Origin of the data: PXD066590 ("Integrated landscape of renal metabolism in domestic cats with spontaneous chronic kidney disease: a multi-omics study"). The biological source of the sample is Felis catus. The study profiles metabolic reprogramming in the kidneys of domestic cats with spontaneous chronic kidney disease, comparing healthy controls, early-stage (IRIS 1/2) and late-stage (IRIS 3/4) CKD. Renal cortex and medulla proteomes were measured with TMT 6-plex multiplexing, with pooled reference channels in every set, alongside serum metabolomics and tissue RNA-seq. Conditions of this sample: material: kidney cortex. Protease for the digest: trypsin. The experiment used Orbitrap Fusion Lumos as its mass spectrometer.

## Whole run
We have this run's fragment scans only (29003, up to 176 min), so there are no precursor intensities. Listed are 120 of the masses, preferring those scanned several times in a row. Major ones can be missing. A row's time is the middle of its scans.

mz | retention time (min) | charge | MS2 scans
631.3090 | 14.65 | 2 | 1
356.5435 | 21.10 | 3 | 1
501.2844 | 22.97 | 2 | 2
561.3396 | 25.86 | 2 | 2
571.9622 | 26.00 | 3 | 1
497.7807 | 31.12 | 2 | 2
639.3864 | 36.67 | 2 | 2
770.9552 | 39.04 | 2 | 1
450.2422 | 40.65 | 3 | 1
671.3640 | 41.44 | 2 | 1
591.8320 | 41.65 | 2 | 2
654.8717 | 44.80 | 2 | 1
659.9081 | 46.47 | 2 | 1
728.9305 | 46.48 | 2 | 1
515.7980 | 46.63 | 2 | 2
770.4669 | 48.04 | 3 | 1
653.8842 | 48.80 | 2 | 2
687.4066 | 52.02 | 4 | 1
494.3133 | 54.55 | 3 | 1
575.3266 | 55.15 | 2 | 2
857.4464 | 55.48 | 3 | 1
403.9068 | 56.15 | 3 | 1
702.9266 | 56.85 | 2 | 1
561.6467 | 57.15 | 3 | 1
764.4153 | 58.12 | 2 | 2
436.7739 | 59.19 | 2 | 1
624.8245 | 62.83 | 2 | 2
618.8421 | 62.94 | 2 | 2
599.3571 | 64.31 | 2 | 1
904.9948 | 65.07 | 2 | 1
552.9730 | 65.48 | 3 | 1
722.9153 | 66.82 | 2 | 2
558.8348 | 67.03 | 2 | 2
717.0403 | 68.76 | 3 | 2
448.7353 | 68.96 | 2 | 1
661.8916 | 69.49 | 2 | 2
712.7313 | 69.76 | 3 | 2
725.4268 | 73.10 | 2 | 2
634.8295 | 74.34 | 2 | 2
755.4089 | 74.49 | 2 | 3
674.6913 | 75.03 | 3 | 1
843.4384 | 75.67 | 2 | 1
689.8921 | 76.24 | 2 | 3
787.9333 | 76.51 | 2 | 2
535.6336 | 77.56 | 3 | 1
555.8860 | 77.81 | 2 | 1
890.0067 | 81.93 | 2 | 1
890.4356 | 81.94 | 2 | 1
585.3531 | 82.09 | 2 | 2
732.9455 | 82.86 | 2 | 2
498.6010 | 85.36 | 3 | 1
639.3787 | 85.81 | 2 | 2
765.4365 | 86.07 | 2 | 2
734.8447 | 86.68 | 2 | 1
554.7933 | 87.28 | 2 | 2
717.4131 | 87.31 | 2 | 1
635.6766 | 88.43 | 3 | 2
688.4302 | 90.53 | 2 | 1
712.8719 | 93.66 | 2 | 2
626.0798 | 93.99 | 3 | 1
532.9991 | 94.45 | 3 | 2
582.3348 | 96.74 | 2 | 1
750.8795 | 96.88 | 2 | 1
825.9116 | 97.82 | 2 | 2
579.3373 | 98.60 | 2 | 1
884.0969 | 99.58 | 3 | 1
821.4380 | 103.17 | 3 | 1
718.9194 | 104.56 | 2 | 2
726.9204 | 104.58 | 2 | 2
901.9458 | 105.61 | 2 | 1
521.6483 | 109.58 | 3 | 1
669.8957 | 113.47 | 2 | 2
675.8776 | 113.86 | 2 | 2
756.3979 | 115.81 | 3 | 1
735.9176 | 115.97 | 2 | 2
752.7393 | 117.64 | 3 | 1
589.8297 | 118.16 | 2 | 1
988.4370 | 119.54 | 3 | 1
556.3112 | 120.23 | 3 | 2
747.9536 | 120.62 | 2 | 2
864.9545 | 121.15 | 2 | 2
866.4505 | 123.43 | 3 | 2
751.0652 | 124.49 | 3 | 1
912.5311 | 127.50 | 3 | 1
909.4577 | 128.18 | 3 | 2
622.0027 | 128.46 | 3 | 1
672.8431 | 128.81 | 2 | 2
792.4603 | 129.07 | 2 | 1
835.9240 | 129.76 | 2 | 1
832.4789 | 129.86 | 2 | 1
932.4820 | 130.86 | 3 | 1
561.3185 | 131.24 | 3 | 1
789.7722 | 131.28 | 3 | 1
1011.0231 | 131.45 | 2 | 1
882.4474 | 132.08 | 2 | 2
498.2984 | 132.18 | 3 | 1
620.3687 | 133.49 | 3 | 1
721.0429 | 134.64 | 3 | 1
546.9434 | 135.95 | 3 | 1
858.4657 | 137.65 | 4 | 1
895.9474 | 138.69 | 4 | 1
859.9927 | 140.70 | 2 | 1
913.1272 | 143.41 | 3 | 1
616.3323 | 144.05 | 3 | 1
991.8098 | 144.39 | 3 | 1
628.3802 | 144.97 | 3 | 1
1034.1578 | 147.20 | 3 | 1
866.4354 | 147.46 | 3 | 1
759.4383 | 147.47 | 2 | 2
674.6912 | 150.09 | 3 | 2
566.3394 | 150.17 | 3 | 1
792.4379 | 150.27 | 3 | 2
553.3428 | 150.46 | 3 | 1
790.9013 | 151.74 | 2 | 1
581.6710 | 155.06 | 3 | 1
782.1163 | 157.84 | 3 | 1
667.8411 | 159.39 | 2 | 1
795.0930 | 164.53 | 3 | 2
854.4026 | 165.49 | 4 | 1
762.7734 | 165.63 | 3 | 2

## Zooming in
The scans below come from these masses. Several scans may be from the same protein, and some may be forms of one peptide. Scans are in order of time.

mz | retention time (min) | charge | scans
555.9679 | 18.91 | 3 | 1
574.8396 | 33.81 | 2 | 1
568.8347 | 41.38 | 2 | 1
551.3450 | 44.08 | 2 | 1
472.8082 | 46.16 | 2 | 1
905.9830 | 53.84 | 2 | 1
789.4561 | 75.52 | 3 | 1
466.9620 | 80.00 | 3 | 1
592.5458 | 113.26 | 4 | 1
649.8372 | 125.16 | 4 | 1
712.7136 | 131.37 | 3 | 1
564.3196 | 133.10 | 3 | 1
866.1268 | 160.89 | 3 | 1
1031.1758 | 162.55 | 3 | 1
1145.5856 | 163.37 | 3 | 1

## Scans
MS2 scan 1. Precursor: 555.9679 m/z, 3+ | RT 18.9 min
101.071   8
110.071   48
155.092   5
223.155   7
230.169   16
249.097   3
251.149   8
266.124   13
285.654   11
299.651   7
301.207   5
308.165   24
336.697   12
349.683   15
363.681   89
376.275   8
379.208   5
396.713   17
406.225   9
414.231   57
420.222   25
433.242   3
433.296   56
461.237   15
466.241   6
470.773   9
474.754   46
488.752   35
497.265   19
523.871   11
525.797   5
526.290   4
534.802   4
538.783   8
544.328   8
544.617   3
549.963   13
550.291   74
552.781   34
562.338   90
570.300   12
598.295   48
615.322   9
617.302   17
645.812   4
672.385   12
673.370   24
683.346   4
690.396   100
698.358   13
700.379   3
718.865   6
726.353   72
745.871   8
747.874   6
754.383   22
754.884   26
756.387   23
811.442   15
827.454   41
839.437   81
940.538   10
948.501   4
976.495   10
Possible sequences:
1. [TMT6plex]-AC[Carbamidomethyl]HQLHQEGK[TMT6plex] (0.99)
Labelled peaks:
- 101.071: Q immonium
- 110.071: H immonium
- 223.155: internal LH-CO
- 230.169: cleaved tag
- 251.149: internal LH
- 266.124: internal HQ
- 299.651: b3 2+
- 301.207: b1
- 336.697: y4-H2O 2+
- 363.681: b4 2+
- 376.275: y1
- 379.208: internal HQL
- 414.231: y5 2+
- 420.222: b5 2+
- 433.242: a2
- 433.296: y2
- 461.237: b2
- 470.773: y6 2+
- 488.752: b6 2+
- 525.797: y7-H2O 2+
- 526.290: y7-NH3 2+
- 534.802: y7 2+
- 544.328: y3-H2O
- 549.963: precursor-H2O 3+
- 550.291: precursor-NH3 3+
- 552.781: b7 2+
- 562.338: y3
- 570.300: a3
- 598.295: b3
- 617.302: b8 2+
- 645.812: b9 2+
- 672.385: y4-H2O
- 673.370: y4-NH3
- 683.346: y9 2+
- 690.396: y4
- 698.358: a4
- 726.353: b4
- 811.442: a5
- 827.454: y5
- 839.437: b5
- 940.538: y6
- 948.501: a6
- 976.495: b6

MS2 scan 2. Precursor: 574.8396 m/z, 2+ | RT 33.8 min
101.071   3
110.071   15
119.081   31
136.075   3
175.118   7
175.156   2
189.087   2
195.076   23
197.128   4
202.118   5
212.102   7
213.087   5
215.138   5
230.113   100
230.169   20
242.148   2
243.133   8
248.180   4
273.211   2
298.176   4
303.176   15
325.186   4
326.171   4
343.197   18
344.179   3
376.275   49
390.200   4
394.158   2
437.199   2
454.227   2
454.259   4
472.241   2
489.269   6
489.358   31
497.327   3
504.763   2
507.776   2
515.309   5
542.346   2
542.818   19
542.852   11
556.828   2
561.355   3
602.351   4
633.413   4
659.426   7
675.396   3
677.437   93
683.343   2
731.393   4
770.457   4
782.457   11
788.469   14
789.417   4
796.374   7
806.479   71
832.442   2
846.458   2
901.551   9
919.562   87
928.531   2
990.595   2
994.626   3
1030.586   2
Possible sequences:
1. TQLETSLK[TMT6plex] (0.99)
Labelled peaks:
- 101.071: Q immonium
- 189.087: internal TS
- 202.118: a2
- 212.102: b2-H2O
- 213.087: b2-NH3
- 215.138: internal LE-CO
- 230.113: b2
- 230.169: cleaved tag
- 242.148: internal QL
- 243.133: internal LE
- 325.186: b3-H2O
- 326.171: b3-NH3
- 343.197: b3
- 344.179: internal LET
- 376.275: y1
- 454.227: b4-H2O
- 472.241: b4
- 489.358: y2
- 515.309: y7-H2O 2+
- 659.426: y4-H2O
- 677.437: y4
- 788.469: y5-H2O
- 806.479: y5
- 901.551: y6-H2O
- 919.562: y6
- 1030.586: y7-NH3

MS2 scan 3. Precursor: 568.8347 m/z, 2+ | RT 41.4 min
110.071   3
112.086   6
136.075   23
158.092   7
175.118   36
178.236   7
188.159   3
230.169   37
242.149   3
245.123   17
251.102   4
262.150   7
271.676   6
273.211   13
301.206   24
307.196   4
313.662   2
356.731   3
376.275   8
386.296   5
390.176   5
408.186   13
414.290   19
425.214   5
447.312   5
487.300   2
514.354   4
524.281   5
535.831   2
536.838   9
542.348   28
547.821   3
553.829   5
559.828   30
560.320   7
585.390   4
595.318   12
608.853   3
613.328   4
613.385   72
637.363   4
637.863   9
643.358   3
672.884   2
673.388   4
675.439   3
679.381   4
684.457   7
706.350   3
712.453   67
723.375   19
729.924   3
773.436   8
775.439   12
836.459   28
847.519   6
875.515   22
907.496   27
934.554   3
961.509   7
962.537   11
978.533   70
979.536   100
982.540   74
Possible sequences:
1. [TMT6plex]-ALQAVYSR (0.99)
Labelled peaks:
- 112.086: R-NH3 immonium
- 136.075: Y immonium
- 158.092: y1-NH3
- 175.118: y1
- 230.169: cleaved tag
- 242.149: internal LQ
- 245.123: y2-NH3
- 251.102: internal YS
- 262.150: y2
- 273.211: a1
- 301.206: b1
- 386.296: a2
- 408.186: y3-NH3
- 414.290: b2
- 425.214: y3
- 514.354: a3
- 524.281: y4
- 542.348: b3
- 559.828: precursor-H2O 2+
- 560.320: precursor-NH3 2+
- 585.390: a4
- 595.318: y5
- 613.385: b4
- 684.457: a5
- 706.350: y6-NH3
- 712.453: b5
- 723.375: y6
- 836.459: y7
- 847.519: a6
- 875.515: b6

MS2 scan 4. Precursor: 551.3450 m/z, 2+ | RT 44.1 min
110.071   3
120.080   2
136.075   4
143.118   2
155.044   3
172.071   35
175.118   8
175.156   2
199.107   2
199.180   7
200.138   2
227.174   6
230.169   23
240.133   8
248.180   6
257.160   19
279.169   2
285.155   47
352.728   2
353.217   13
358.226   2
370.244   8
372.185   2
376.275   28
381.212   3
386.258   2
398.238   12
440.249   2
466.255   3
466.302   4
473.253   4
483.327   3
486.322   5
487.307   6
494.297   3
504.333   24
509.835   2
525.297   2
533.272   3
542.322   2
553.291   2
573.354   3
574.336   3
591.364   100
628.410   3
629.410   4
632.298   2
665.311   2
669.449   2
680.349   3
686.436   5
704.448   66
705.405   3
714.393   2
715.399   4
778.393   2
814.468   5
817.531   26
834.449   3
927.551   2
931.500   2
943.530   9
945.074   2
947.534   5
Possible sequences:
1. GNILLSQK[TMT6plex] (0.99)
Labelled peaks:
- 155.044: b2-NH3
- 172.071: b2
- 199.180: internal IL-CO
- 227.174: internal IL
- 230.169: cleaved tag
- 257.160: a3
- 285.155: b3
- 352.728: y4 2+
- 370.244: a4
- 376.275: y1
- 381.212: b4-NH3
- 398.238: b4
- 486.322: y2-H2O
- 487.307: y2-NH3
- 494.297: b5-NH3
- 504.333: y2
- 573.354: y3-H2O
- 574.336: y3-NH3
- 591.364: y3
- 686.436: y4-H2O
- 704.448: y4
- 817.531: y5

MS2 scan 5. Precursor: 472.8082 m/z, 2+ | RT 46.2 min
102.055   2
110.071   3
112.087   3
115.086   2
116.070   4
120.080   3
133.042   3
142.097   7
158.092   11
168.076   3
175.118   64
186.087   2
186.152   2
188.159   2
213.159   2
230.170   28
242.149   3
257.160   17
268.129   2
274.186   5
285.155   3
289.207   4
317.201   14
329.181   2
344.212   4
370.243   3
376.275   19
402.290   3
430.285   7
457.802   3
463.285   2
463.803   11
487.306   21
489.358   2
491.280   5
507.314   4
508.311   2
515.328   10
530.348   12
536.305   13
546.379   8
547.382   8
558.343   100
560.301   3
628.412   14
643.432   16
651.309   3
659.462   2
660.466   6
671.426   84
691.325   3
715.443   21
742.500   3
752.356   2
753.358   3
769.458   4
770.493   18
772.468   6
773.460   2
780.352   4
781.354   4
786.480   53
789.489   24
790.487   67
Possible sequences:
1. [TMT6plex]-SLGAIVR (0.98)
Labelled peaks:
- 112.087: R-NH3 immonium
- 158.092: y1-NH3
- 175.118: y1
- 213.159: internal IV
- 230.170: cleaved tag
- 242.149: internal LGA
- 257.160: y2-NH3
- 274.186: y2
- 289.207: a1
- 317.201: b1
- 370.243: y3-NH3
- 402.290: a2
- 430.285: b2
- 463.803: precursor-H2O 2+
- 487.306: b3
- 515.328: y5
- 530.348: a4
- 558.343: b4
- 628.412: y6
- 643.432: a5
- 671.426: b5
- 742.500: a6
- 770.493: b6

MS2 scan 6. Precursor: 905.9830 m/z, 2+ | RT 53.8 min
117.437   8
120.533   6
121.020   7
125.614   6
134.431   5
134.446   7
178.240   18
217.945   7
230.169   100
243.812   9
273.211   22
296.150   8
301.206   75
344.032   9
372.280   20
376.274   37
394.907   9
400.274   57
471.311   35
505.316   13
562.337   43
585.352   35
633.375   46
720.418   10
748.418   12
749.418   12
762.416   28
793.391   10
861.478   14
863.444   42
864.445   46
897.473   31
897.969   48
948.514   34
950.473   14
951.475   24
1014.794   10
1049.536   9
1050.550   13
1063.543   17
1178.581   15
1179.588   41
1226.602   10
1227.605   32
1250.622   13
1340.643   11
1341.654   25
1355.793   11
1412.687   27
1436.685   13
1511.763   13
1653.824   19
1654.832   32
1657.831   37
Possible sequences:
1. [TMT6plex]-AVANYDSVEAGEK[TMT6plex] (0.99)
Labelled peaks:
- 230.169: cleaved tag
- 273.211: a1
- 301.206: b1
- 372.280: a2
- 376.274: y1
- 400.274: b2
- 471.311: b3
- 505.316: y2
- 562.337: y3
- 585.352: b4
- 633.375: y4
- 720.418: a5
- 748.418: b5
- 762.416: y5
- 861.478: y6
- 863.444: b6
- 864.445: b6 isotope
- 897.473: precursor-NH3 2+
- 897.969: precursor-NH3 2+ isotope
- 948.514: y7
- 950.473: b7
- 1049.536: b8
- 1063.543: y8
- 1178.581: b9
- 1226.602: y9
- 1340.643: y10

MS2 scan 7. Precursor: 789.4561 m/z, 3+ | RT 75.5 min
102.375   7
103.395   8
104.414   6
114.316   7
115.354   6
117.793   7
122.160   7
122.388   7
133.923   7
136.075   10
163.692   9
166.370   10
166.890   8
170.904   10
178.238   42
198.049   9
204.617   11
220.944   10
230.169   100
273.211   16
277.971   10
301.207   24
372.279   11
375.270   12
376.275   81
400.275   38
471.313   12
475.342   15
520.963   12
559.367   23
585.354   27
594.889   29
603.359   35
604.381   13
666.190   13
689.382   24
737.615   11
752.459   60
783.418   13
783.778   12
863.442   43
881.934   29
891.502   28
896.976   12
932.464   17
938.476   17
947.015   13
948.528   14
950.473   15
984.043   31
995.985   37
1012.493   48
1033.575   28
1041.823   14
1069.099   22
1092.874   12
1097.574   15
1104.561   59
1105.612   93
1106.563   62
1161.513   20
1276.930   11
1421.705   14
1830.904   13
Against scan 6, this peptide measures about 555.40 Da heavier. Shared peaks include scan 6's b1, b2, b3, b4, b6, b7 and y1.
Possible sequences:
1. [TMT6plex]-AVANYDSVEAGEK[TMT6plex]VVK[TMT6plex] (0.99)
Labelled peaks:
- 136.075: Y immonium
- 230.169: cleaved tag
- 273.211: a1
- 301.207: b1
- 372.279: a2
- 376.275: y1
- 400.275: b2
- 471.313: b3
- 475.342: y2
- 559.367: y6 2+
- 585.354: b4
- 594.889: y7 2+
- 689.382: y15 3+
- 752.459: y10 2+
- 783.778: precursor-NH3 3+
- 863.442: b6
- 891.502: y12 2+
- 896.976: b13 2+
- 932.464: b7-H2O
- 948.528: y13 2+
- 950.473: b7
- 984.043: y14 2+
- 1033.575: y15 2+

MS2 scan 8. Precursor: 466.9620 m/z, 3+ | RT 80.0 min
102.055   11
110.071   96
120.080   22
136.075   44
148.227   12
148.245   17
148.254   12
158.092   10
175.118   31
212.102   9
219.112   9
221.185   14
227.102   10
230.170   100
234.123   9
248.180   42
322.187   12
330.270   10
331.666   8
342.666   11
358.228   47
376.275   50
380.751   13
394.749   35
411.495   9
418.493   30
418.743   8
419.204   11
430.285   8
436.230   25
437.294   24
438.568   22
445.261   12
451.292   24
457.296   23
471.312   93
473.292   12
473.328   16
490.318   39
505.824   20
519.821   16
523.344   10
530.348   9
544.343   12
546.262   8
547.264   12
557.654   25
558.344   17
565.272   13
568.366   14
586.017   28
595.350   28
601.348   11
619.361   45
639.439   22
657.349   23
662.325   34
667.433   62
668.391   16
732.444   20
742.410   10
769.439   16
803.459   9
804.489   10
Possible sequences: unassigned

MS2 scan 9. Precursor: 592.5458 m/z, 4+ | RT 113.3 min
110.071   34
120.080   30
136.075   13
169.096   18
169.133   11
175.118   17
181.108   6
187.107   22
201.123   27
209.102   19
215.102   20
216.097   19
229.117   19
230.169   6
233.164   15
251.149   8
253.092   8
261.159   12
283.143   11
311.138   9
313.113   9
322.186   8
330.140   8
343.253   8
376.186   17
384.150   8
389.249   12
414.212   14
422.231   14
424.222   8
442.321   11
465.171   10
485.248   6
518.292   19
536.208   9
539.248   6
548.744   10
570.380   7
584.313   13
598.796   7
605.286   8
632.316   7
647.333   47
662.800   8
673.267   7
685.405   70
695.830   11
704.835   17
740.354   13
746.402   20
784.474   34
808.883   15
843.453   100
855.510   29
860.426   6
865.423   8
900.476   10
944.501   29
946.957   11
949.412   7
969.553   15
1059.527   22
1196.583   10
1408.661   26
Possible sequences:
1. VDLFYLHAPDHDTPVEETLR (0.99)
Labelled peaks:
- 110.071: H immonium
- 120.080: F immonium
- 136.075: Y immonium
- 169.096: internal AP
- 175.118: y1
- 181.108: internal HA-CO
- 187.107: a2
- 201.123: internal DL-CO
- 209.102: internal HA
- 215.102: b2
- 229.117: internal DL
- 233.164: internal LF-CO
- 251.149: internal LH
- 253.092: internal DH
- 261.159: internal LF
- 283.143: internal FY-CO
- 311.138: internal FY
- 322.186: internal LHA
- 376.186: internal DLF
- 389.249: y3
- 414.212: internal YLH
- 422.231: y7 2+
- 424.222: internal LFY
- 465.171: internal PDHD
- 485.248: internal YLHA
- 518.292: y4
- 539.248: internal DLFY
- 598.796: y10 2+
- 647.333: y5
- 695.830: y12-H2O 2+
- 704.835: y12 2+
- 740.354: y13 2+
- 746.402: y6
- 808.883: y14 2+
- 843.453: y7
- 865.423: y15 2+
- 944.501: y8
- 946.957: y16 2+
- 1059.527: y9
- 1196.583: y10
- 1408.661: y12

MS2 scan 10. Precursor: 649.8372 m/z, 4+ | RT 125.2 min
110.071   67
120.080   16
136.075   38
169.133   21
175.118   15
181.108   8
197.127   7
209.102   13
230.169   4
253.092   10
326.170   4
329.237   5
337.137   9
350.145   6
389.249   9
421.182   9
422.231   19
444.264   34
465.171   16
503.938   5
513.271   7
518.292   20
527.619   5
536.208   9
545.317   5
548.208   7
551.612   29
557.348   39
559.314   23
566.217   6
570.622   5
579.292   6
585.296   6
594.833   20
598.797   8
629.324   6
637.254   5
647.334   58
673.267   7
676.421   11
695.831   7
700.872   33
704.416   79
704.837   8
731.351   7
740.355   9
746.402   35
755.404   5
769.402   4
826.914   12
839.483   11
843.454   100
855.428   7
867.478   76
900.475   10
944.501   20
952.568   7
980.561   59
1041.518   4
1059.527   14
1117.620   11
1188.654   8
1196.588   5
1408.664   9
Against scan 9, the neutral mass is about 229.17 Da heavier. Shared peaks include scan 9's y7 2+, y8, y9, y10, y10 2+, y12, y12 2+ and y13 2+. Moved by the same mass: that scan's b2 to 444.264.
Possible sequences:
1. [TMT6plex]-VDLFYLHAPDHDTPVEETLR (0.99)
Labelled peaks:
- 110.071: H immonium
- 120.080: F immonium
- 136.075: Y immonium
- 169.133: internal PV-CO
- 175.118: y1
- 181.108: internal HA-CO
- 197.127: internal PV
- 209.102: internal HA
- 230.169: cleaved tag
- 253.092: internal DH
- 326.170: internal PVE
- 329.237: b1
- 350.145: internal PDH
- 389.249: y3
- 421.182: internal HAPD
- 422.231: y7 2+
- 444.264: b2
- 465.171: internal PDHD
- 513.271: b11 3+
- 518.292: y4
- 551.612: b12 3+
- 557.348: b3
- 559.314: b7 2+
- 566.217: internal PDHDT
- 585.296: b13 3+
- 594.833: b8 2+
- 598.797: y10 2+
- 629.324: y5-H2O
- 647.334: y5
- 676.421: a4
- 695.831: y12-H2O 2+
- 700.872: b10 2+
- 704.416: b4
- 704.837: y12 2+
- 731.351: y13-H2O 2+
- 740.355: y13 2+
- 746.402: y6
- 769.402: b11 2+
- 826.914: b12 2+
- 839.483: a5
- 843.454: y7
- 867.478: b5
- 944.501: y8
- 952.568: a6
- 980.561: b6
- 1041.518: y9-H2O
- 1059.527: y9
- 1117.620: b7
- 1188.654: b8
- 1196.588: y10
- 1408.664: y12

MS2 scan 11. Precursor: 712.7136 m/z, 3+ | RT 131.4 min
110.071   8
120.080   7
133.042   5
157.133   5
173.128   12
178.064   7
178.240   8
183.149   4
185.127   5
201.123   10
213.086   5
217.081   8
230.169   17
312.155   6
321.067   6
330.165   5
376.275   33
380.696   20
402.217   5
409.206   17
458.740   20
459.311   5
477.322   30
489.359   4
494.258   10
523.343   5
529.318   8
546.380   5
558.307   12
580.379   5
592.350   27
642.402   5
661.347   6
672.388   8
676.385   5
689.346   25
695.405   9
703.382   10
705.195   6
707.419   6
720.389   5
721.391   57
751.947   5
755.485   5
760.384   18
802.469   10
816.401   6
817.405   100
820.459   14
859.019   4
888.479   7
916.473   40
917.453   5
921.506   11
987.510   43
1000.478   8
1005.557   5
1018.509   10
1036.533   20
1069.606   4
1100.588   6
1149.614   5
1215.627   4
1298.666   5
Possible sequences:
1. [TMT6plex]-GDVGMAGVAIDTVEDTK[TMT6plex] (0.99)
Labelled peaks:
- 157.133: internal AI-CO
- 173.128: internal TV-CO
- 185.127: internal AI
- 201.123: internal TV
- 217.081: internal DT
- 230.169: cleaved tag
- 312.155: internal IDT-H2O
- 330.165: internal IDT
- 376.275: y1
- 402.217: b2
- 459.311: y2-H2O
- 477.322: y2
- 558.307: b4
- 592.350: y3
- 689.346: b5
- 703.382: y4-H2O
- 721.391: y4
- 760.384: b6
- 817.405: b7
- 820.459: y5
- 888.479: a8
- 916.473: b8
- 921.506: y6
- 987.510: b9
- 1036.533: y7
- 1100.588: b10
- 1149.614: y8
- 1215.627: b11
- 1298.666: b12-H2O
Likely interfering peptide: [TMT6plex]-EGLLLYNTENNVGLK[TMT6plex], 3+, precursor 712.41. Ions: y2 489.359, b3 529.318, y3 546.380, b4 642.402, b5 755.485

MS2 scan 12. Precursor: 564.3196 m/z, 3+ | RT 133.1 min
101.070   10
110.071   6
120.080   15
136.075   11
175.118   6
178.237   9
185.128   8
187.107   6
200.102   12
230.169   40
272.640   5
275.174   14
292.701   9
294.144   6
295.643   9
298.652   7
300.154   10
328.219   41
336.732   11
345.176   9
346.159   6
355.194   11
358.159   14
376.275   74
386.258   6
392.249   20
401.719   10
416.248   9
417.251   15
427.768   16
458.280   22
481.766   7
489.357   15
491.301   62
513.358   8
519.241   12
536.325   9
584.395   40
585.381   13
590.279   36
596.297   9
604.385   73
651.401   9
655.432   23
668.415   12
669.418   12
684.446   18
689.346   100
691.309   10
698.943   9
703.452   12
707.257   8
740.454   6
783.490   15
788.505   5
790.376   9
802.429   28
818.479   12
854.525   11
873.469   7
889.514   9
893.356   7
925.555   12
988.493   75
Possible sequences:
1. [TMT6plex]-C[Carbamidomethyl]EAVIADVLDK[TMT6plex] (0.99)
Labelled peaks:
- 185.128: internal IA
- 230.169: cleaved tag
- 300.154: internal EAV
- 376.275: y1
- 491.301: y2
- 519.241: b2
- 590.279: b3
- 604.385: y3
- 689.346: b4
- 703.452: y4
- 802.429: b5
- 818.479: y5
- 873.469: b6
- 889.514: y6
- 988.493: b7
Likely interfering peptide: [TMT6plex]-LVAAAQAALA, 2+, precursor 564.35. Ions: b3 513.358, b4 584.395, b5 655.432, b6 783.490, b7 854.525

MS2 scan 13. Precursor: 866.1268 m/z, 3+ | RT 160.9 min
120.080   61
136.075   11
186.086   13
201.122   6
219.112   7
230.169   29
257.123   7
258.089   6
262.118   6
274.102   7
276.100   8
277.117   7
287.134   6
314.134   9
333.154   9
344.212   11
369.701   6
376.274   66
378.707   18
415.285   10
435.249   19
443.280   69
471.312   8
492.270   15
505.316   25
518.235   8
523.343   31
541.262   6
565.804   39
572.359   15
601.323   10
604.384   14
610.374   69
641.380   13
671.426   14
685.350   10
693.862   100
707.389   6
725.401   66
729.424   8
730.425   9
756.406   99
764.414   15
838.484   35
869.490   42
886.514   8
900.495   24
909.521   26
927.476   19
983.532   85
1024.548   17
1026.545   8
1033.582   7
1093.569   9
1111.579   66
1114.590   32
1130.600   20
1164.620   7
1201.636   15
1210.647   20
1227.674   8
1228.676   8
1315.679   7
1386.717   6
Possible sequences:
1. [TMT6plex]-NVPTDINFANAVSDALDSFK[TMT6plex] (0.99)
Labelled peaks:
- 120.080: F immonium
- 186.086: internal AN
- 219.112: internal FA
- 230.169: cleaved tag
- 257.123: internal ANA
- 262.118: internal NF
- 274.102: internal SDA
- 314.134: internal PTD
- 333.154: internal NFA
- 344.212: b1
- 376.274: y1
- 415.285: a2
- 443.280: b2
- 523.343: y2
- 541.262: internal PTDIN
- 610.374: y3
- 641.380: b4
- 707.389: y4-H2O
- 725.401: y4
- 756.406: b5
- 838.484: y5
- 869.490: b6
- 909.521: y6
- 983.532: b7
- 1024.548: y7
- 1093.569: y8-H2O
- 1111.579: y8
- 1130.600: b8
- 1201.636: b9
- 1210.647: y9
- 1315.679: b10
- 1386.717: b11

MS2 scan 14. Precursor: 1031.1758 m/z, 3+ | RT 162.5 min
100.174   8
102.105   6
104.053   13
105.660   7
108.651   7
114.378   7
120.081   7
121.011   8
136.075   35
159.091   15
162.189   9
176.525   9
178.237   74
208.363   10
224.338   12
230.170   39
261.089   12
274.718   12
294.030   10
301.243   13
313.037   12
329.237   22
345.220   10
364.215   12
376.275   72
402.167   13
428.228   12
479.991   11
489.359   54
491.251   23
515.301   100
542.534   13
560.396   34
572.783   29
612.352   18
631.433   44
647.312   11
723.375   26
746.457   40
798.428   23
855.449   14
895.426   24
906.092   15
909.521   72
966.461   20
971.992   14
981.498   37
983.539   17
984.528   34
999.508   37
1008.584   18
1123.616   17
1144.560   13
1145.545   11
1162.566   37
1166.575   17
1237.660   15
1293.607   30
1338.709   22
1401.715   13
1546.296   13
Possible sequences:
1. [TMT6plex]-VADPWGGSYMMESLTNDVYDAALK[TMT6plex] (0.99)
Labelled peaks:
- 104.053: M immonium
- 136.075: Y immonium
- 159.091: W immonium
- 230.170: cleaved tag
- 261.089: internal ME
- 301.243: a1
- 329.237: b1
- 376.275: y1
- 489.359: y2
- 515.301: b3
- 560.396: y3
- 612.352: b4
- 631.433: y4
- 746.457: y5
- 798.428: b5
- 855.449: b6
- 909.521: y6
- 981.498: b8-H2O
- 999.508: b8
- 1008.584: y7
- 1123.616: y8
- 1144.560: b9-H2O
- 1162.566: b9
- 1237.660: y9
- 1293.607: b10
- 1338.709: y10

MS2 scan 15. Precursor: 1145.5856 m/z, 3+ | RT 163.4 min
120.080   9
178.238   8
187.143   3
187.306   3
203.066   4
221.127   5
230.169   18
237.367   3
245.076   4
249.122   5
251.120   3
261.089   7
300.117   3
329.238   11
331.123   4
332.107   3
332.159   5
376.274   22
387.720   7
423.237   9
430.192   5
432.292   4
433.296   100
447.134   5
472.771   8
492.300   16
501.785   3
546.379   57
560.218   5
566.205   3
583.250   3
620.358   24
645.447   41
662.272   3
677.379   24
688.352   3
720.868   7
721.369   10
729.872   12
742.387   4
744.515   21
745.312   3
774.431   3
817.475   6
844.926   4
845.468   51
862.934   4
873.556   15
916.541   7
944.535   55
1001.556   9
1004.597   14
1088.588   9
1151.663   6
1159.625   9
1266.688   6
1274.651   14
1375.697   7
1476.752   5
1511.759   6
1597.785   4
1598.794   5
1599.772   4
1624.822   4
Possible sequences:
1. [TMT6plex]-VYQGPAVGSADTTFTLSDEDFMEVVLGK[TMT6plex] (0.99)
Labelled peaks:
- 120.080: F immonium
- 203.066: internal SD
- 221.127: internal TF-CO
- 230.169: cleaved tag
- 245.076: internal DE
- 249.122: internal TF
- 261.089: internal ME
- 329.238: b1
- 331.123: internal GSAD
- 332.107: internal SDE
- 376.274: y1
- 433.296: y2
- 447.134: internal SDED
- 492.300: b2
- 546.379: y3
- 620.358: b3
- 645.447: y4
- 677.379: b4
- 744.515: y5
- 774.431: b5
- 817.475: a6
- 845.468: b6
- 873.556: y6
- 916.541: a7
- 944.535: b7
- 1001.556: b8
- 1004.597: y7
- 1088.588: b9
- 1151.663: y8
- 1159.625: b10
- 1266.688: y9
- 1274.651: b11
- 1375.697: b12
- 1476.752: b13
- 1597.785: y12
- 1598.794: y12 isotope

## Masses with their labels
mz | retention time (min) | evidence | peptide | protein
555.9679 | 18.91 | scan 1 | [TMT6plex]-AC[Carbamidomethyl]HQLHQEGK[TMT6plex] | NADP-dependent oxidoreductase domain-containing protein (A0ABI7ZPU9)
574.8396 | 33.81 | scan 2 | TQLETSLK[TMT6plex] | NADP-dependent oxidoreductase domain-containing protein (A0ABI7ZPU9)
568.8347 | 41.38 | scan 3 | [TMT6plex]-ALQAVYSR | NADP-dependent oxidoreductase domain-containing protein (A0ABI7ZPU9)
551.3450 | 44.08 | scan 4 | GNILLSQK[TMT6plex] | HSD17B4
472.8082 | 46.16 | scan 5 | [TMT6plex]-SLGAIVR | HSD17B4
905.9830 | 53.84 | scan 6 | [TMT6plex]-AVANYDSVEAGEK[TMT6plex] | HSD17B4
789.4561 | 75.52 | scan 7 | [TMT6plex]-AVANYDSVEAGEK[TMT6plex]VVK[TMT6plex] | HSD17B4
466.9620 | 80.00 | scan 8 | no label | -
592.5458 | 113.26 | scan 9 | VDLFYLHAPDHDTPVEETLR | NADP-dependent oxidoreductase domain-containing protein (A0ABI7ZPU9)
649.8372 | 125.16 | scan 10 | [TMT6plex]-VDLFYLHAPDHDTPVEETLR | NADP-dependent oxidoreductase domain-containing protein (A0ABI7ZPU9)
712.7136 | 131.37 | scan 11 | [TMT6plex]-GDVGMAGVAIDTVEDTK[TMT6plex] | MMUT
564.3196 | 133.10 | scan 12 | [TMT6plex]-C[Carbamidomethyl]EAVIADVLDK[TMT6plex] | HSD17B4
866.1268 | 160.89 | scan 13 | [TMT6plex]-NVPTDINFANAVSDALDSFK[TMT6plex] | ENPP6
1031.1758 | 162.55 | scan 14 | [TMT6plex]-VADPWGGSYMMESLTNDVYDAALK[TMT6plex] | MMUT
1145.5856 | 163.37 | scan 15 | [TMT6plex]-VYQGPAVGSADTTFTLSDEDFMEVVLGK[TMT6plex] | HSD17B4

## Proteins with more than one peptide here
- Scans 1, 2, 3, 9 and 10: 4 peptides of NADP-dependent oxidoreductase domain-containing protein (A0ABI7ZPU9). These scans cover residues 95-102, 109-138 and 253-260 of its 333 residues.
- Scans 4, 5, 6, 7, 12 and 15: 6 peptides of Hydroxysteroid 17-beta dehydrogenase 4 (HSD17B4, A0ABI7YJV5). These scans cover residues 70-85, 253-259, 426-436, 676-703 and 719-726 of its 737 residues.
- Scans 11 and 14: 2 peptides of Methylmalonyl-CoA mutase, mitochondrial (MMUT, A0ABI7YG47). These scans cover residues 155-171 and 421-444 of its 769 residues.